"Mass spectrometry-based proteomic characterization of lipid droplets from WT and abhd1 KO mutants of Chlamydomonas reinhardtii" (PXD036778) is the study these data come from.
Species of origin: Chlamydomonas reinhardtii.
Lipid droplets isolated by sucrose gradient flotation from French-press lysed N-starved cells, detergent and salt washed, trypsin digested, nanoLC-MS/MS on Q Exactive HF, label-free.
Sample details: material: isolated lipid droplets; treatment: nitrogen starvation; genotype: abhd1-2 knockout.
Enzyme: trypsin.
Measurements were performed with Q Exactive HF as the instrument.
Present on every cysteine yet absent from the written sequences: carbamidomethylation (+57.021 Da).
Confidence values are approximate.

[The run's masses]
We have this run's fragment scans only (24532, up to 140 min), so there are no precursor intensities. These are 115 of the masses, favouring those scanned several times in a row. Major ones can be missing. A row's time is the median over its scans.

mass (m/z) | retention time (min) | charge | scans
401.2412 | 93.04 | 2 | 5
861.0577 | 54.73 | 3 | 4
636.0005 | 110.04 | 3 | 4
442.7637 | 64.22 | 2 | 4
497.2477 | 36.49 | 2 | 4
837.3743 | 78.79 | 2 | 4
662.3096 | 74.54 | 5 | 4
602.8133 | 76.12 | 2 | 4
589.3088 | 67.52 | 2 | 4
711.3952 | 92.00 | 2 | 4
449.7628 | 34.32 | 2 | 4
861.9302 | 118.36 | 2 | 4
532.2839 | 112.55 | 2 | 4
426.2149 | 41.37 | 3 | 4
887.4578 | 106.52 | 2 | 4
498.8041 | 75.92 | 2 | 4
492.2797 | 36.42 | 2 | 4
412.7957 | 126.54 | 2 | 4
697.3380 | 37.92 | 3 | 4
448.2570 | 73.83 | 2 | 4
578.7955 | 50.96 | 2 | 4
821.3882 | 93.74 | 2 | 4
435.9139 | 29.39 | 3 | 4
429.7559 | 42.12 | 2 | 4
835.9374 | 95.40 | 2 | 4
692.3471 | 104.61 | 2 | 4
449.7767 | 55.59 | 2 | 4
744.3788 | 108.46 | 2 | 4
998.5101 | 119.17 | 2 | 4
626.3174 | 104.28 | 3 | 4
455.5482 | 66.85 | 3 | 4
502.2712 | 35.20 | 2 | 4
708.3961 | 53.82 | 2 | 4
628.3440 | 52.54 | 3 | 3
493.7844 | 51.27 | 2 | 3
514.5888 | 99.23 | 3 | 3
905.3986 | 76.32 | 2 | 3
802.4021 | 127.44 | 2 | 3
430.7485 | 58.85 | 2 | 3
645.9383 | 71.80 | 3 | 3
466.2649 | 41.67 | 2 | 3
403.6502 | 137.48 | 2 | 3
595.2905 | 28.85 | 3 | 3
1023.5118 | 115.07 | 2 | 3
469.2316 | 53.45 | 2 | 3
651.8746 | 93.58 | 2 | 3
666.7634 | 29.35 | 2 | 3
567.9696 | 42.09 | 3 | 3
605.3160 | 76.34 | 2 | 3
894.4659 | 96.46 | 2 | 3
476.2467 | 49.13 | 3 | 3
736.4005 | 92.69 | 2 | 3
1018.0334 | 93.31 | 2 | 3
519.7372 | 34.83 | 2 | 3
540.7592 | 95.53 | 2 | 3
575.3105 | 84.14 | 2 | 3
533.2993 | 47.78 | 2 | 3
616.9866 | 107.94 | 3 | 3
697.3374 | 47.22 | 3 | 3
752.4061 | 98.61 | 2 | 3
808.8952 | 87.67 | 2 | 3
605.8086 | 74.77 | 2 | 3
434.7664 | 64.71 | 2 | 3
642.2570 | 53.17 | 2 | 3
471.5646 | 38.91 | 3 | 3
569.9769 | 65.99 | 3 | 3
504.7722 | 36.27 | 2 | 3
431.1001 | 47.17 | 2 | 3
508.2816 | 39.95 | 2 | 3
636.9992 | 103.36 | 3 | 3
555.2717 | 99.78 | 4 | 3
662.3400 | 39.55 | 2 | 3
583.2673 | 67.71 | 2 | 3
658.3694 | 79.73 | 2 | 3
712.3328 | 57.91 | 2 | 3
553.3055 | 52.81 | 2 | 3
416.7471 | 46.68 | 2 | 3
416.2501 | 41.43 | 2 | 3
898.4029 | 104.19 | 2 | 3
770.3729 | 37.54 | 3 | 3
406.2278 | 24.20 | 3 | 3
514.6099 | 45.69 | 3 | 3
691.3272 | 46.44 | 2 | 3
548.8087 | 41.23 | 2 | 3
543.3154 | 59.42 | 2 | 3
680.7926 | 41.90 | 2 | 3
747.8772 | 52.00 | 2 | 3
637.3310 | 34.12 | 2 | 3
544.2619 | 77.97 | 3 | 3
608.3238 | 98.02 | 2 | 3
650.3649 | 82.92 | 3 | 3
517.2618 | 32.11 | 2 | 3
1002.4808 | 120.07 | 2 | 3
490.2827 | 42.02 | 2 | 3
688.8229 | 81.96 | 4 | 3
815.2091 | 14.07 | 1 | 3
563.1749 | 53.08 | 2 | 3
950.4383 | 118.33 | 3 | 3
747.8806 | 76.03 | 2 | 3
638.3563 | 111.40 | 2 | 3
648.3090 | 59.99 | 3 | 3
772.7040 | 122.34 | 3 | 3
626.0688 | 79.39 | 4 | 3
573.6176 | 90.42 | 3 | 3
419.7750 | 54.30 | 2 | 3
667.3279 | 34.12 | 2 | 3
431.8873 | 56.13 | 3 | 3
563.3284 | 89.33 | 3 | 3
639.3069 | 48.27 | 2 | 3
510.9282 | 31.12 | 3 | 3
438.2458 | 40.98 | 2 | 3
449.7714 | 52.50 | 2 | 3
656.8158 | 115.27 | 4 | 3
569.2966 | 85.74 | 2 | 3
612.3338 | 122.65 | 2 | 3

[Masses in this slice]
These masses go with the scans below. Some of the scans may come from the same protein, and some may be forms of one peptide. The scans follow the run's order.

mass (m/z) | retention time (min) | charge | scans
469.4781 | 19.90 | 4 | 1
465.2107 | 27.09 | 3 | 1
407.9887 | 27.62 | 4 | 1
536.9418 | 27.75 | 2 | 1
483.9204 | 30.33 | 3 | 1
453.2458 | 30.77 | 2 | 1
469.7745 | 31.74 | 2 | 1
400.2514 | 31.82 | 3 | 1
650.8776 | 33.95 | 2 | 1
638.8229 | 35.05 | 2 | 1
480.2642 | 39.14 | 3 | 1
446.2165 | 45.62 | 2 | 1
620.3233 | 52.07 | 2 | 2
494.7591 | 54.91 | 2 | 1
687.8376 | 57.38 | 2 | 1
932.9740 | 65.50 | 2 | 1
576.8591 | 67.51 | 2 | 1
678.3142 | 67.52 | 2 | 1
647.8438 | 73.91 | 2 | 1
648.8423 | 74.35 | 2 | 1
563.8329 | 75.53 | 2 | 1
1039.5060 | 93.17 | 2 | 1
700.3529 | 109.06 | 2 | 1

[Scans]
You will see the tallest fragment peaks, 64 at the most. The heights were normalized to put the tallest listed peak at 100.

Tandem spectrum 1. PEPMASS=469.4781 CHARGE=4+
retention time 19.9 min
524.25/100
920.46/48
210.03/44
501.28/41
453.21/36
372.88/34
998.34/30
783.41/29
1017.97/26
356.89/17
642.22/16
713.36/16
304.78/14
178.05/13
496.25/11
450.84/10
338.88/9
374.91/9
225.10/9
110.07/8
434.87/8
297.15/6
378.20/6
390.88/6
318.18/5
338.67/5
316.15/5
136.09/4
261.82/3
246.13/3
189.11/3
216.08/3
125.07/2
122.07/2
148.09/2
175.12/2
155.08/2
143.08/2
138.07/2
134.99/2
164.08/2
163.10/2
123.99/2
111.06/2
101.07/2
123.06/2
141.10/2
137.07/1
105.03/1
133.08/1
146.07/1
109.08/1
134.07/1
Peak assignments:
- y1 +R, 175.12
- y4 +PQT, 501.28
- b2 +HS, 225.10
- b4 +LD, 453.21
- b5 +A, 524.25
- y7-CH4SO, 783.41
- a5, 496.25
- SLD internal, 316.15
- imm Q, 101.07
- imm H, 110.07
Interpretation: HSLDAAPAQHAM[Oxidation]QPQTR 90%
Protein: Uncharacterized protein (CHLRE_12g550450v5, A0A2K3D682)

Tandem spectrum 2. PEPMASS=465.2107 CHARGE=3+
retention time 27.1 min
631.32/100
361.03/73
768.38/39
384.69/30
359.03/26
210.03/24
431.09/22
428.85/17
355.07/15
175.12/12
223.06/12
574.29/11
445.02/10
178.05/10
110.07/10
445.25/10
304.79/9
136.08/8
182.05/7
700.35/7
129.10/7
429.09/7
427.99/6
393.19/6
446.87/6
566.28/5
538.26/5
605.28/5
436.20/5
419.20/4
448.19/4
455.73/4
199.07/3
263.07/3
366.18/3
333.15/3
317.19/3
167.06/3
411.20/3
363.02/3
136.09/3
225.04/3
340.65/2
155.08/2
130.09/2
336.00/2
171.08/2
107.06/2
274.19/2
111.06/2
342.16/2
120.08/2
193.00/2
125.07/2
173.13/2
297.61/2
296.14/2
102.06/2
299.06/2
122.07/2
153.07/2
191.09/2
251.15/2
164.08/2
Peak assignments:
- y1 +R, 175.12
- y3 +AA, 317.19
- y4 +Q, 445.25
- y5 +E, 574.29
- y6 +G, 631.32
- y7 +H, 768.38
- y7(2+), 384.69
- y10(2+) +YSI, 566.28
- b2 +DM[Oxidation], 263.07
- b2-CH4SO, 199.07
- imm E, 102.06
- imm H, 110.07
- imm Y, 136.08
Interpretation: DM[Oxidation]YSIHGEQAAR 99%
Protein: Protein kinase domain-containing protein (CHLRE_03g168150v5, A0A2K3DWW9)

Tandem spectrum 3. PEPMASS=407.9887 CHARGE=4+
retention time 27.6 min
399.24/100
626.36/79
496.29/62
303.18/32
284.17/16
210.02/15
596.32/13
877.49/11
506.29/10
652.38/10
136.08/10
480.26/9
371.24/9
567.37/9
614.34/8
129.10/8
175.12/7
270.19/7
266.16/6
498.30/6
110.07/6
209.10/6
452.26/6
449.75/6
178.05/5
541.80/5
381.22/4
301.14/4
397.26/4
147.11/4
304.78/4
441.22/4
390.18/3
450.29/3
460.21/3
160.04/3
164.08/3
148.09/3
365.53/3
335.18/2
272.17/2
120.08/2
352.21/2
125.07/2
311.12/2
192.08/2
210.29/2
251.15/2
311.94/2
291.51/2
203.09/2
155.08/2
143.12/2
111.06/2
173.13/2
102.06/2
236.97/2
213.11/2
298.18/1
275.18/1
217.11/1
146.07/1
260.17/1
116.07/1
Peak assignments:
- y1 +R, 175.12
- y2 +Q, 303.18
- y7(2+), 449.75
- y8(2+) +I, 506.29
- y9(2+) +A, 541.80
- b2 +AH, 209.10
- b4 +KL, 450.29
- y5-H2O, 596.32
- imm H, 110.07
Interpretation: AHKLPAIQRPVDQR 99%
Protein: Uncharacterized protein (CHLRE_07g318350v5, A0A2K3DIV1)
Probably co-isolated: RLEPVGATLHK, charge 3, m/z 407.58; its peaks: y1 147.11, b2 270.19, y2 284.17, y3 397.26, b3 399.24, b4 496.29, y6 626.36, b6 652.38

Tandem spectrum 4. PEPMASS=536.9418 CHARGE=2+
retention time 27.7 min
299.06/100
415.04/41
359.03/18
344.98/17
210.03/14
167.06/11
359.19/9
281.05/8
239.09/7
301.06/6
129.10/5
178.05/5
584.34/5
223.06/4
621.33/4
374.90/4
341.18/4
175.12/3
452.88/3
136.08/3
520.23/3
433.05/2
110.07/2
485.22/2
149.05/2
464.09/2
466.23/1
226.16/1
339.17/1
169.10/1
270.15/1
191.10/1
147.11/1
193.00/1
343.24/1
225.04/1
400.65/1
Peak assignments: none
Interpretation: unknown

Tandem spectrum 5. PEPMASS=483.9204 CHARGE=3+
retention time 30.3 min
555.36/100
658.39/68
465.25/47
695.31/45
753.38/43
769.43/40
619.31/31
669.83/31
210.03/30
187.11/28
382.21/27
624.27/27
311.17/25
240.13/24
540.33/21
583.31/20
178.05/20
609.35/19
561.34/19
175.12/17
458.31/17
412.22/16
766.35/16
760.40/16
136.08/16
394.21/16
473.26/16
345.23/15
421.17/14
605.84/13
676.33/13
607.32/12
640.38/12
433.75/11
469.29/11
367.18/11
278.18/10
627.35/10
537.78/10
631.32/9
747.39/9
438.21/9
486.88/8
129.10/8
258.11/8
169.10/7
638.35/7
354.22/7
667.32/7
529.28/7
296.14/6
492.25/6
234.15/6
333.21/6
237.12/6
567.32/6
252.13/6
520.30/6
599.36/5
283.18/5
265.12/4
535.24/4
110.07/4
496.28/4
Peak assignments:
- y1 +R, 175.12
- y3 +VA, 345.23
- y4 +L, 458.31
- y5 +P, 555.36
- y5(2+), 278.18
- b3 +ASH, 296.14
- b4 +A, 367.18
- b5 +A, 438.21
- b7 +EG, 624.27
- b8 +A, 695.31
- b9 +A, 766.35
- y9-NH3(2+), 433.75
- a8, 667.32
- AEG internal, 258.11
- imm H, 110.07
Interpretation: ASHAAEGAAEPLVAR 99%
Protein: Uncharacterized protein (CHLRE_16g691327v5, A0A2K3CWA7)

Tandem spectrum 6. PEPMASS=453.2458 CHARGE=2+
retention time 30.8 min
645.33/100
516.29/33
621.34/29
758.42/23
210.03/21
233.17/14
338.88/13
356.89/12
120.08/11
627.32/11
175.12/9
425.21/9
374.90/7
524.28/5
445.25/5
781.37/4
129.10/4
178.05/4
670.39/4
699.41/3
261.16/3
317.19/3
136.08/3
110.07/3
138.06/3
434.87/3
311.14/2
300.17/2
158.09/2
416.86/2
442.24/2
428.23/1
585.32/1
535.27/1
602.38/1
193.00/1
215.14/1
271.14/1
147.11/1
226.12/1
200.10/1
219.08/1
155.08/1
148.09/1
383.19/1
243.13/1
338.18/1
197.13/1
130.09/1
Peak assignments:
- y1 +R, 175.12
- y3 +AA, 317.19
- y4 +Q, 445.25
- y5 +A, 516.29
- y6 +E, 645.33
- y7 +L, 758.42
- b2 +FL, 261.16
- y1-NH3, 158.09
- y3-NH3, 300.17
- y6-H2O, 627.32
- a2, 233.17
- AQ internal, 200.10
- LE-CO internal, 215.14
- LE internal, 243.13
- AQA internal, 271.14
- imm F, 120.08
Interpretation: FLEAQAAR 99%
Protein: Uncharacterized protein (CHLRE_12g550450v5, A0A2K3D682)

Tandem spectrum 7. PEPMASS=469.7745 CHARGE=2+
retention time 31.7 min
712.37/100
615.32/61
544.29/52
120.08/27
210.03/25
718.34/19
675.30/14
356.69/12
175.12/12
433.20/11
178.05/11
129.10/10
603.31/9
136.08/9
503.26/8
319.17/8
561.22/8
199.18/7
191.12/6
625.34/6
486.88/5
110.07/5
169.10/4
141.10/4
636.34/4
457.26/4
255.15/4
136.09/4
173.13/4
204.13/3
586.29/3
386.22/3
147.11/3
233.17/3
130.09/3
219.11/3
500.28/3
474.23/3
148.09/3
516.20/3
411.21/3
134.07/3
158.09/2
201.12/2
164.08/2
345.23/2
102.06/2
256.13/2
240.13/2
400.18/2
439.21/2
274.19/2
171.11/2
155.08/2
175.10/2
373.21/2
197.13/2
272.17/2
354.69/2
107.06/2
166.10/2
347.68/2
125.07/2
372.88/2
Peak assignments:
- y1 +R, 175.12
- y2 +P, 272.17
- y4 +GG, 386.22
- y5 +A, 457.26
- y6 +S, 544.29
- y7 +A, 615.32
- y8 +P, 712.37
- y8(2+), 356.69
- y1-NH3, 158.09
- y2-NH3, 255.15
- y8-H2O(2+), 347.68
- a2, 199.18
- PA-CO internal, 141.10
- GP internal, 155.08
- PA internal, 169.10
Interpretation: LLPASAGGPR 99%
Protein: Uncharacterized protein (CHLRE_10g426600v5, A8IC26)

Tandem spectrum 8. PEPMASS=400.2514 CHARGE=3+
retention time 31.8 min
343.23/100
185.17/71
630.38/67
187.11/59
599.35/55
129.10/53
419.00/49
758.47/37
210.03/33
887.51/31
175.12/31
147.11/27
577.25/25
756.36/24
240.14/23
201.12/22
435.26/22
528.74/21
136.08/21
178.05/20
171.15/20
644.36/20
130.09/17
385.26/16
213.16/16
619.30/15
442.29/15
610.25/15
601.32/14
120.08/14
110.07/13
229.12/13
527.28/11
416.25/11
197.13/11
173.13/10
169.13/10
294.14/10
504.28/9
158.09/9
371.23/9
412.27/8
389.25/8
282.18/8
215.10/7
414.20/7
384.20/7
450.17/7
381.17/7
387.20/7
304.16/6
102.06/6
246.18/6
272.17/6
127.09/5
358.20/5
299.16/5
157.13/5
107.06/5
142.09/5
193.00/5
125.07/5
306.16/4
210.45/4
Peak assignments:
- y1 +K, 147.11
- y2 +V, 246.18
- y3 +P, 343.23
- y6 +STV, 630.38
- y7 +K, 758.47
- y8 +E, 887.51
- b2 +IV, 213.16
- y1-H2O, 129.10
- y1-NH3, 130.09
- y7-NH3(2+), 371.23
- y8-H2O(2+), 435.26
- a2, 185.17
- KSTV internal, 416.25
- imm E, 102.06
Interpretation: IVVEKSTVPVK 99%
Protein: UDP-glucose 6-dehydrogenase (CHLRE_06g278185v5, A8J914)

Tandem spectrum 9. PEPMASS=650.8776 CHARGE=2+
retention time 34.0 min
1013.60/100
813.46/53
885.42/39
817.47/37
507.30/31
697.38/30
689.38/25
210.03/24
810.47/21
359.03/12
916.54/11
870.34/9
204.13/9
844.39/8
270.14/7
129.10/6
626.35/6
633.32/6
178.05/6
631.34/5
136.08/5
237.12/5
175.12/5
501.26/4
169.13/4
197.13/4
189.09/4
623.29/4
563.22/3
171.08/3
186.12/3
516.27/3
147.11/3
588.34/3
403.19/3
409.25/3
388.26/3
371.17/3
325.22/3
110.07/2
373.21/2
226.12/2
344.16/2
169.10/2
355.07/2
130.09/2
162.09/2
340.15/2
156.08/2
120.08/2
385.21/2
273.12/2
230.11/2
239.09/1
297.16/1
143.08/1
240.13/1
Peak assignments:
- y1 +K, 147.11
- y2 +G, 204.13
- y4 +AI, 388.26
- y6 +AE, 588.34
- y7 +T, 689.38
- y8 +K, 817.47
- y8(2+), 409.25
- y9 +V, 916.54
- y10 +P, 1013.60
- y10(2+), 507.30
- b2 +ST, 189.09
- b4 +VP, 385.21
- y1-H2O, 129.10
- y1-NH3, 130.09
- y2-H2O, 186.12
- b2-H2O, 171.08
- b3-H2O, 270.14
- VP-CO internal, 169.13
- VP internal, 197.13
- PVK internal, 325.22
- PVKTAE internal, 626.35
Interpretation: STVPVKTAEAIGK 99%
Protein: UDP-glucose 6-dehydrogenase (CHLRE_06g278185v5, A8J914)

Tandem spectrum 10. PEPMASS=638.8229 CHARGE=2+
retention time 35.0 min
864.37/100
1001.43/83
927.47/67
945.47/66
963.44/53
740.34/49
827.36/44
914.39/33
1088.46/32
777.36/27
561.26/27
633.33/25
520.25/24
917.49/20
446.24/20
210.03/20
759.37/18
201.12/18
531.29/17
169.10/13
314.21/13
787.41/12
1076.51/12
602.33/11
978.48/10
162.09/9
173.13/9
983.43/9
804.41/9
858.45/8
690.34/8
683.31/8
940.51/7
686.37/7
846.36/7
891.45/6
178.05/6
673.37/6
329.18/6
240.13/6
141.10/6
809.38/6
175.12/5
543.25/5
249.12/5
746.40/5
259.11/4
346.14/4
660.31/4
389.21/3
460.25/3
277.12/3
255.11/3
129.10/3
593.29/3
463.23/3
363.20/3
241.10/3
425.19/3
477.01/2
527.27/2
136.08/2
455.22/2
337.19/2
Peak assignments:
- y4, 389.21
- y5 +G, 446.24
- y6 +N[Deamidated], 561.26
- y9 +SSE, 864.37
- y10 +V, 963.44
- b2 +SL, 201.12
- b3 +L, 314.21
- y1-H2O, 129.10
- y9-H2O, 846.36
- a2, 173.13
Interpretation: SLLVSSEN[Deamidated]GGGQK 99%
Protein: Uncharacterized protein (CHLRE_02g106300v5, A0A2K3E2N9)

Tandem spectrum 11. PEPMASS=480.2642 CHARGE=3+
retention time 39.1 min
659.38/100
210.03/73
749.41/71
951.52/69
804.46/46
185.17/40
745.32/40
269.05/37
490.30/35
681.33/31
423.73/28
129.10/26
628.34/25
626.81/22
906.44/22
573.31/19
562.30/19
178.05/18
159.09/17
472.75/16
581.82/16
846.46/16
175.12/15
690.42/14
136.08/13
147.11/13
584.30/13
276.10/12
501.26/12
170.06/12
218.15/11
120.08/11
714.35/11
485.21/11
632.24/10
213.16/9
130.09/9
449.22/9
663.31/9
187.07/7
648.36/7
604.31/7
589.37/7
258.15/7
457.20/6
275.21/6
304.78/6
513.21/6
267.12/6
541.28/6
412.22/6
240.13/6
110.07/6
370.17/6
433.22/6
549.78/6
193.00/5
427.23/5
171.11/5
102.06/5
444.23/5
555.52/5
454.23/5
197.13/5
Peak assignments:
- y1 +K, 147.11
- y2 +K, 275.21
- y4 +SQ, 490.30
- y5 +V, 589.37
- y6 +T, 690.42
- y7 +N, 804.46
- y8 +F, 951.52
- y9(2+) +M[Oxidation], 549.78
- b2 +VI, 213.16
- y1-H2O, 129.10
- y1-NH3, 130.09
- y9-NH3(2+), 541.28
- a2, 185.17
- GAM[Oxidation] internal, 276.10
- imm F, 120.08
Interpretation: VIGAM[Oxidation]FNTVSQKK 99%
Protein: UDP-glucose 6-dehydrogenase (CHLRE_06g278185v5, A8J914)

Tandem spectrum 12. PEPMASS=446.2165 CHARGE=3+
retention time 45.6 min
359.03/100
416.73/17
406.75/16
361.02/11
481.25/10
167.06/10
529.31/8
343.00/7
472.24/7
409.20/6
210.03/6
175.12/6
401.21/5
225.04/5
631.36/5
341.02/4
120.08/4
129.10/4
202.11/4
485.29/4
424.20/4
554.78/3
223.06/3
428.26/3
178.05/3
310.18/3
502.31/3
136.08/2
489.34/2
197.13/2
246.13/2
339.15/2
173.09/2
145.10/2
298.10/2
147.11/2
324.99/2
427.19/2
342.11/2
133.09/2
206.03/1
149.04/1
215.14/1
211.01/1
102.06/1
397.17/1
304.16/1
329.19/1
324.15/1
Peak assignments:
- y1 +R, 175.12
- y2 +E, 304.16
- y3 +P, 401.21
- y7(2+), 416.73
- y8(2+) +E, 481.25
- y9(2+) +F, 554.78
- y8-H2O(2+), 472.24
- imm E, 102.06
- imm F, 120.08
Interpretation: NNFEGAFRPER 99%
Protein: Uncharacterized protein (CHLRE_10g426600v5, A8IC26)

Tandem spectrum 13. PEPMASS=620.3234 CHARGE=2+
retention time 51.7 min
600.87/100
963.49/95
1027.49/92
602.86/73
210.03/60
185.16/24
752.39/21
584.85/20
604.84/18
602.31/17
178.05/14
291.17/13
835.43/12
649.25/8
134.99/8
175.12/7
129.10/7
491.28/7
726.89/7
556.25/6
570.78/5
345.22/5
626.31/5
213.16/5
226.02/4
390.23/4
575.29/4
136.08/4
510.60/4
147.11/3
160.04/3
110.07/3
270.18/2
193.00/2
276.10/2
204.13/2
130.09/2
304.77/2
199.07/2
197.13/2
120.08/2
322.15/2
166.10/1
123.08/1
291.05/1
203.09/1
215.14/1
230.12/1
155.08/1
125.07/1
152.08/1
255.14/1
Peak assignments:
- y1 +K, 147.11
- y2 +G, 204.13
- y3 +S, 291.17
- y4 +V, 390.23
- y5 +T, 491.28
- y7 +FN, 752.39
- y10 +GAM[Oxidation], 1027.49
- y11(2+) +I, 570.78
- b2 +VI, 213.16
- b3 +G, 270.18
- y1-H2O, 129.10
- y1-NH3, 130.09
- y8-CH4SO, 835.43
- y10-CH4SO, 963.49
- a2, 185.16
- GAM[Oxidation] internal, 276.10
- imm F, 120.08
Interpretation: VIGAM[Oxidation]FNTVSGK 99%
Protein: a variant or close relative of UDP-glucose 6-dehydrogenase (CHLRE_06g278185v5, A8J914)

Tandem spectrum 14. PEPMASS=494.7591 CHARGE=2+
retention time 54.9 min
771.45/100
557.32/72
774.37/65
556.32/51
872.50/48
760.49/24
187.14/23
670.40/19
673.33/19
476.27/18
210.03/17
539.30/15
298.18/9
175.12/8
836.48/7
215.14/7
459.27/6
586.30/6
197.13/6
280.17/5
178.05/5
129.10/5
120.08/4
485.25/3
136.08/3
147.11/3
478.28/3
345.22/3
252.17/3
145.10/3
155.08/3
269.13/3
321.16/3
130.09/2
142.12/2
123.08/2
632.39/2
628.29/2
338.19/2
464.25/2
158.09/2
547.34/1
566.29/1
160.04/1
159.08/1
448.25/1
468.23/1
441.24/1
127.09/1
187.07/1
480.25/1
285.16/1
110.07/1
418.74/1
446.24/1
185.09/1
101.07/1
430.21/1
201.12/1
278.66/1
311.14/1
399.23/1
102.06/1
Peak assignments:
- y1 +R, 175.12
- y2 +Y, 338.19
- y3 +F, 485.25
- y4 +T, 586.30
- y5 +S, 673.33
- y6 +T, 774.37
- b2 +TL, 215.14
- y1-NH3, 158.09
- y2-NH3, 321.16
- y3-NH3, 468.23
- b2-H2O, 197.13
- b3-H2O, 298.18
- a2, 187.14
- imm F, 120.08
- imm Y, 136.08
Interpretation: TLTSTFYR 99%
Protein: Uncharacterized protein (CHLRE_06g278139v5, A8J947)

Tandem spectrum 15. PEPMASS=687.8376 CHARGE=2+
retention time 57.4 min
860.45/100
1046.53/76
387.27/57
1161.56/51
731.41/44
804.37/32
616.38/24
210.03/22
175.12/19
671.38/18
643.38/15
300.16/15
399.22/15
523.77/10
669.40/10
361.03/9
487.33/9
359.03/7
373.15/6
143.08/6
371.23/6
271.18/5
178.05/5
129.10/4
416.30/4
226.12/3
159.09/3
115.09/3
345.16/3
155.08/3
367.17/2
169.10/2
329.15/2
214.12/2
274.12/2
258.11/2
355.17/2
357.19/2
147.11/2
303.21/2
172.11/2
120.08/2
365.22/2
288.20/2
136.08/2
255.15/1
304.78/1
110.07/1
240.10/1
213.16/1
Peak assignments:
- y1 +R, 175.12
- y2 +K, 303.21
- y3 +L, 416.30
- y4 +A, 487.33
- y5 +E, 616.38
- y6 +D, 731.41
- y7 +E, 860.45
- y8 +W, 1046.53
- y8(2+), 523.77
- y9 +D, 1161.56
- b2 +AA, 143.08
- b3 +A, 214.12
- b4 +D, 329.15
- a2, 115.09
- AAD internal, 258.11
- ADW internal, 373.15
- imm W, 159.09
Interpretation: AAADWEDEALKR 99%
Protein: Mitochondrial NADH:ubiquinone oxidoreductase 10 kDa subunit (CHLRE_13g571150v5, Q6QAY2)

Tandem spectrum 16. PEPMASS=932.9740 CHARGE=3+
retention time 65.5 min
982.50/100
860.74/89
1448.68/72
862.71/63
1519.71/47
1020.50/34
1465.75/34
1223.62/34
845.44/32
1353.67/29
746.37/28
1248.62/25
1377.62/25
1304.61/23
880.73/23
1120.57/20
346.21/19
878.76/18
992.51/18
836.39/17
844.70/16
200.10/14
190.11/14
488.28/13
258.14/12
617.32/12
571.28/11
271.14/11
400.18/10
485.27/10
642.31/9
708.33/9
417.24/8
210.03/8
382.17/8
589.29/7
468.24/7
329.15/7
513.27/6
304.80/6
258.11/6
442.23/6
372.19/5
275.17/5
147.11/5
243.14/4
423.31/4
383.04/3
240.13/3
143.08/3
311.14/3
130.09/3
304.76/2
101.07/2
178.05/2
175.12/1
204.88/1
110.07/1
Peak assignments: none
Interpretation: unassigned
Some peaks fit a peptide that may have been co-isolated: AAGAELEQLHVEEAAAQK, charge 2, m/z 932.97; its peaks: b2 143.08, y1 147.11, b3 200.10, b4 271.14, y2 275.17, y3 346.21, y5 488.28, b6 513.27, y6 617.32, b7 642.31, y7 746.37, y8 845.44, y9 982.50, b12 1248.62

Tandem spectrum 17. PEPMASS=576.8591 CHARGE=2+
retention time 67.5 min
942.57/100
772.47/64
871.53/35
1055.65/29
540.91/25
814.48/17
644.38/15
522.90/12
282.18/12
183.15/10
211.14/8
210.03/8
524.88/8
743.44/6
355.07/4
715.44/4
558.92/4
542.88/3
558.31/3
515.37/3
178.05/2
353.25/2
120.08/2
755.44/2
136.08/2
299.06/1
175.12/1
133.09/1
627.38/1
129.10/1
Peak assignments:
- y4, 515.37
- y6 +QE, 772.47
- y7 +V, 871.53
- y8 +A, 942.57
- b2 +IP, 211.14
- b3 +A, 282.18
- y1-H2O, 129.10
- y6-NH3, 755.44
- a2, 183.15
Interpretation: IPAVQEIVRK 90%
Protein: Uncharacterized protein (CHLRE_06g250100v5, A8HYV3)

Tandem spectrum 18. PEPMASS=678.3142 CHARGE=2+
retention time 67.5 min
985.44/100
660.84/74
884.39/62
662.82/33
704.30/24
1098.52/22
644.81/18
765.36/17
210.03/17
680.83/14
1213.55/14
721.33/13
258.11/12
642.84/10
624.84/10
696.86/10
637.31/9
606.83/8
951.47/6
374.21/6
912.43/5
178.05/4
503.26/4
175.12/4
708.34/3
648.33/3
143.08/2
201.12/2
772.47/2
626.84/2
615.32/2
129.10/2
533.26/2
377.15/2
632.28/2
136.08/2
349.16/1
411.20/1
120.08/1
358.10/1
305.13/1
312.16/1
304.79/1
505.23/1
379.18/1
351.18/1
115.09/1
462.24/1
Peak assignments:
- y1 +R, 175.12
- y4 +GAA, 374.21
- y5 +E, 503.26
- y6 +W[Dioxidation], 721.33
- y7 +Y, 884.39
- y8 +T, 985.44
- y9 +L, 1098.52
- y10 +D, 1213.55
- b2 +AA, 143.08
- b3 +D, 258.11
- y6-NH3, 704.30
- a2, 115.09
- imm Y, 136.08
Interpretation: AADLTYW[Dioxidation]EGAAR 90%
Protein: UDP-glucose 6-dehydrogenase (CHLRE_06g278185v5, A8J914)

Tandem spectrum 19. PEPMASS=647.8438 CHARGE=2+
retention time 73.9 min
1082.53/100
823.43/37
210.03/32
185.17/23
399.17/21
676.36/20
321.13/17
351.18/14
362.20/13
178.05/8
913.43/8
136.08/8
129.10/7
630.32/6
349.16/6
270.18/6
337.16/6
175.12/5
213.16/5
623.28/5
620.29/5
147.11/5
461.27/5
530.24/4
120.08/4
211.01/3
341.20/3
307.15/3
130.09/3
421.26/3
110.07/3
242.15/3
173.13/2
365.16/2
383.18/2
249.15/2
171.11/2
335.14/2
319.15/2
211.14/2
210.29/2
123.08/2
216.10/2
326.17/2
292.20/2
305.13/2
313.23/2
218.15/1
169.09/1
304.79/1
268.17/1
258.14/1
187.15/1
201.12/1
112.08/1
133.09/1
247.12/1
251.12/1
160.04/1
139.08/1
Peak assignments:
- y1 +K, 147.11
- y3 +SQ, 362.20
- y4 +V, 461.27
- y6 +NT, 676.36
- y7 +F, 823.43
- y10 +GAM, 1082.53
- b2 +VI, 213.16
- b3 +G, 270.18
- y1-H2O, 129.10
- y1-NH3, 130.09
- y2-NH3, 258.14
- a2, 185.17
- IG internal, 171.11
- TV-CO internal, 173.13
- TV internal, 201.12
- NT internal, 216.10
- IGA internal, 242.15
- imm F, 120.08
Interpretation: VIGAMFNTVSQK 99%
Protein: UDP-glucose 6-dehydrogenase (CHLRE_06g278185v5, A8J914)

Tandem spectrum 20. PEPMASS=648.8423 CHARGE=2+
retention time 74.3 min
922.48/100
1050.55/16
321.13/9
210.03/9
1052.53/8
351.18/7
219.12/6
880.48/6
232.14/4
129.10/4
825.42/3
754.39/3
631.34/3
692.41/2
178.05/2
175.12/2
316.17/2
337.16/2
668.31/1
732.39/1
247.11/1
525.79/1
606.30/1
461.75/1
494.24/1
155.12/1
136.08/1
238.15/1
Peak assignments:
- y1 +R, 175.12
- y2 +G, 232.14
- y4 +FD, 494.24
- y6 +FI, 754.39
- y7 +A, 825.42
- y8 +P, 922.48
- y8(2+), 461.75
- y9 +K, 1050.55
- y9(2+), 525.79
- b2 +M[Oxidation]V, 247.11
- a2, 219.12
- PAF internal, 316.17
Interpretation: M[Oxidation]VKPAFIFDGR 99%
Protein: UDP-glucose 6-dehydrogenase (CHLRE_06g278185v5, A8J914)

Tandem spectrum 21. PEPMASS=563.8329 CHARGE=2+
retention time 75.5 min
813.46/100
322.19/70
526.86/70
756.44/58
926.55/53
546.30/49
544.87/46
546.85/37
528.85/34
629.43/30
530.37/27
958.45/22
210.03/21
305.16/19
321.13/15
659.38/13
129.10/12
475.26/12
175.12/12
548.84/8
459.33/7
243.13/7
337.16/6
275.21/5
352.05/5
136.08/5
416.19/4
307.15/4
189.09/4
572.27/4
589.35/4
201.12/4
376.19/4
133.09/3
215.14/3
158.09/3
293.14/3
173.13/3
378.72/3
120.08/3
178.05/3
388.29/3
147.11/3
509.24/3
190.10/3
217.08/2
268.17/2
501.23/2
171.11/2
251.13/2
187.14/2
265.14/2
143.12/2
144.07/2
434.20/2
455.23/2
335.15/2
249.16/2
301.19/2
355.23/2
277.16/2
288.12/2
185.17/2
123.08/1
Peak assignments:
- y1 +R, 175.12
- y3 +SN, 376.19
- y4 +V, 475.26
- y5 +A, 546.30
- y6 +L, 659.38
- y7 +P, 756.44
- y7(2+), 378.72
- y8 +G, 813.46
- y9 +L, 926.55
- b2 +VT, 201.12
- y1-NH3, 158.09
- y5-NH3(2+), 265.14
- a2, 173.13
- LGP internal, 268.17
Interpretation: VTLGPLAVSNR 99%
Protein: UTP-monosaccharide-1-phosphate uridylyltransferase (CHLRE_14g621751v5, A0A2K3CY14)
Probably co-isolated: DTGLKNEEAVVAALKK, charge 3, m/z 562.65; its peaks: y1 147.11, b2 217.08, y2 275.21, y3 388.29, y4 459.33, y5 530.37, y6 629.43, b9 958.45

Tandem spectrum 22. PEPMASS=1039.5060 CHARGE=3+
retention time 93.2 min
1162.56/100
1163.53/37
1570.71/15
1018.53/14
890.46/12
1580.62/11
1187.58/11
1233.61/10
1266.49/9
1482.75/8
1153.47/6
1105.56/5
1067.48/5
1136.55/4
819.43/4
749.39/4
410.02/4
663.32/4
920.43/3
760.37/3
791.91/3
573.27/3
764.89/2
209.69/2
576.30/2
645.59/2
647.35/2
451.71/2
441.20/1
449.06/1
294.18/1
Peak assignments:
- y6, 576.30
- y7 +A, 647.35
- y9 +AT, 819.43
- y10 +A, 890.46
- y12 +GA, 1018.53
- y13 +S, 1105.56
- y14 +G, 1162.56
- y15 +A, 1233.61
- y18 +SSY, 1570.71
- b10, 920.43
- b13 +ATA, 1163.53
- b10-H2O(2+), 451.71
- b13-H2O(2+), 573.27
- b17-NH3(2+), 764.89
Interpretation: RGDGSFAGTAATAPLTASSYAGSGAAATASSVAGR with an M+1 precursor 90%
Protein: Uncharacterized protein (CHLRE_12g550450v5, A0A2K3D682)

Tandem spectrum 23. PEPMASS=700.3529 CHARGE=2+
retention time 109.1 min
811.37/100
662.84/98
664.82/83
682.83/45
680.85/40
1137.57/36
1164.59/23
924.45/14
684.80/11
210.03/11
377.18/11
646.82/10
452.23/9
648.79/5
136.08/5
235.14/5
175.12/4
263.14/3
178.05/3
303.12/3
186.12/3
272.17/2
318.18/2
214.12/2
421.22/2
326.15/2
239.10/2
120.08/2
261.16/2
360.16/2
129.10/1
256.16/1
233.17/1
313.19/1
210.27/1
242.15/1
Peak assignments:
- y1 +R, 175.12
- y3 +YN, 452.23
- y6 +PFD, 811.37
- y7 +L, 924.45
- y9 +NV, 1137.57
- b2 +YV, 263.14
- b3 +N, 377.18
- b3-NH3, 360.16
- a2, 235.14
- imm F, 120.08
- imm Y, 136.08
Interpretation: YVNVLPFDYNR 99%
Protein: Protein tyrosine phosphatase (CHLRE_12g524450v5, A0A2K3D4B0)

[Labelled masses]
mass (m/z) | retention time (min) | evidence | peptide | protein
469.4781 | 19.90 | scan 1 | HSLDAAPAQHAM[Oxidation]QPQTR | Uncharacterized protein (A0A2K3D682)
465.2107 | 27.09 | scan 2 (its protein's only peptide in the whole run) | DM[Oxidation]YSIHGEQAAR | Protein kinase domain-containing protein (A0A2K3DWW9) (rests on one peptide)
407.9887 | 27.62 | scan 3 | AHKLPAIQRPVDQR | Uncharacterized protein (A0A2K3DIV1)
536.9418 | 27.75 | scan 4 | unknown | -
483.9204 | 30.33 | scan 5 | ASHAAEGAAEPLVAR | Uncharacterized protein (A0A2K3CWA7)
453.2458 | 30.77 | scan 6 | FLEAQAAR | Uncharacterized protein (A0A2K3D682)
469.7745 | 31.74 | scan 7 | LLPASAGGPR | Uncharacterized protein (A8IC26)
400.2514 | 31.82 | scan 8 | IVVEKSTVPVK | UDP-glucose 6-dehydrogenase (A8J914)
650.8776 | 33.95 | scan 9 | STVPVKTAEAIGK | UDP-glucose 6-dehydrogenase (A8J914)
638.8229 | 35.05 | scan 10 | SLLVSSEN[Deamidated]GGGQK | Uncharacterized protein (A0A2K3E2N9)
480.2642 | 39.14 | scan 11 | VIGAM[Oxidation]FNTVSQKK | UDP-glucose 6-dehydrogenase (A8J914)
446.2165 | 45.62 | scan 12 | NNFEGAFRPER | Uncharacterized protein (A8IC26)
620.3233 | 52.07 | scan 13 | VIGAM[Oxidation]FNTVSGK | a variant or close relative of UDP-glucose 6-dehydrogenase (A8J914)
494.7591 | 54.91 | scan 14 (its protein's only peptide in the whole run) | TLTSTFYR | Uncharacterized protein (A8J947) (rests on one peptide)
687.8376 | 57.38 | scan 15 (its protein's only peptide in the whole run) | AAADWEDEALKR | Mitochondrial NADH:ubiquinone oxidoreductase 10 kDa subunit (Q6QAY2) (rests on one peptide)
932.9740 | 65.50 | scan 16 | unknown | -
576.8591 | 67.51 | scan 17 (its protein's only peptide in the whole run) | IPAVQEIVRK | Uncharacterized protein (A8HYV3) (rests on one peptide)
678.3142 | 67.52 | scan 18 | AADLTYW[Dioxidation]EGAAR | UDP-glucose 6-dehydrogenase (A8J914)
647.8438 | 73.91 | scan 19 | VIGAMFNTVSQK | UDP-glucose 6-dehydrogenase (A8J914)
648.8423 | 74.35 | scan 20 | M[Oxidation]VKPAFIFDGR | UDP-glucose 6-dehydrogenase (A8J914)
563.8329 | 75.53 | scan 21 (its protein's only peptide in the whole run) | VTLGPLAVSNR | UTP-monosaccharide-1-phosphate uridylyltransferase (A0A2K3CY14) (rests on one peptide)
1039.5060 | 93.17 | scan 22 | RGDGSFAGTAATAPLTASSYAGSGAAATASSVAGR with an M+1 precursor | Uncharacterized protein (A0A2K3D682)
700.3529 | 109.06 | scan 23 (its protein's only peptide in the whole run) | YVNVLPFDYNR | Protein tyrosine phosphatase (A0A2K3D4B0) (rests on one peptide)

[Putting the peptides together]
- Scans 1, 6 and 22: 3 peptides of Uncharacterized protein (CHLRE_12g550450v5, A0A2K3D682). These scans cover residues 56-63, 277-311 and 379-395 of its 606 residues.
- Scans 7 and 12: 2 peptides of Uncharacterized protein (CHLRE_10g426600v5, A8IC26). These scans cover residues 374-383 and 433-443 of its 518 residues.
- Scans 8, 9, 11, 13, 18, 19 and 20: 7 peptides of UDP-glucose 6-dehydrogenase (CHLRE_06g278185v5, A8J914) or of its close relatives.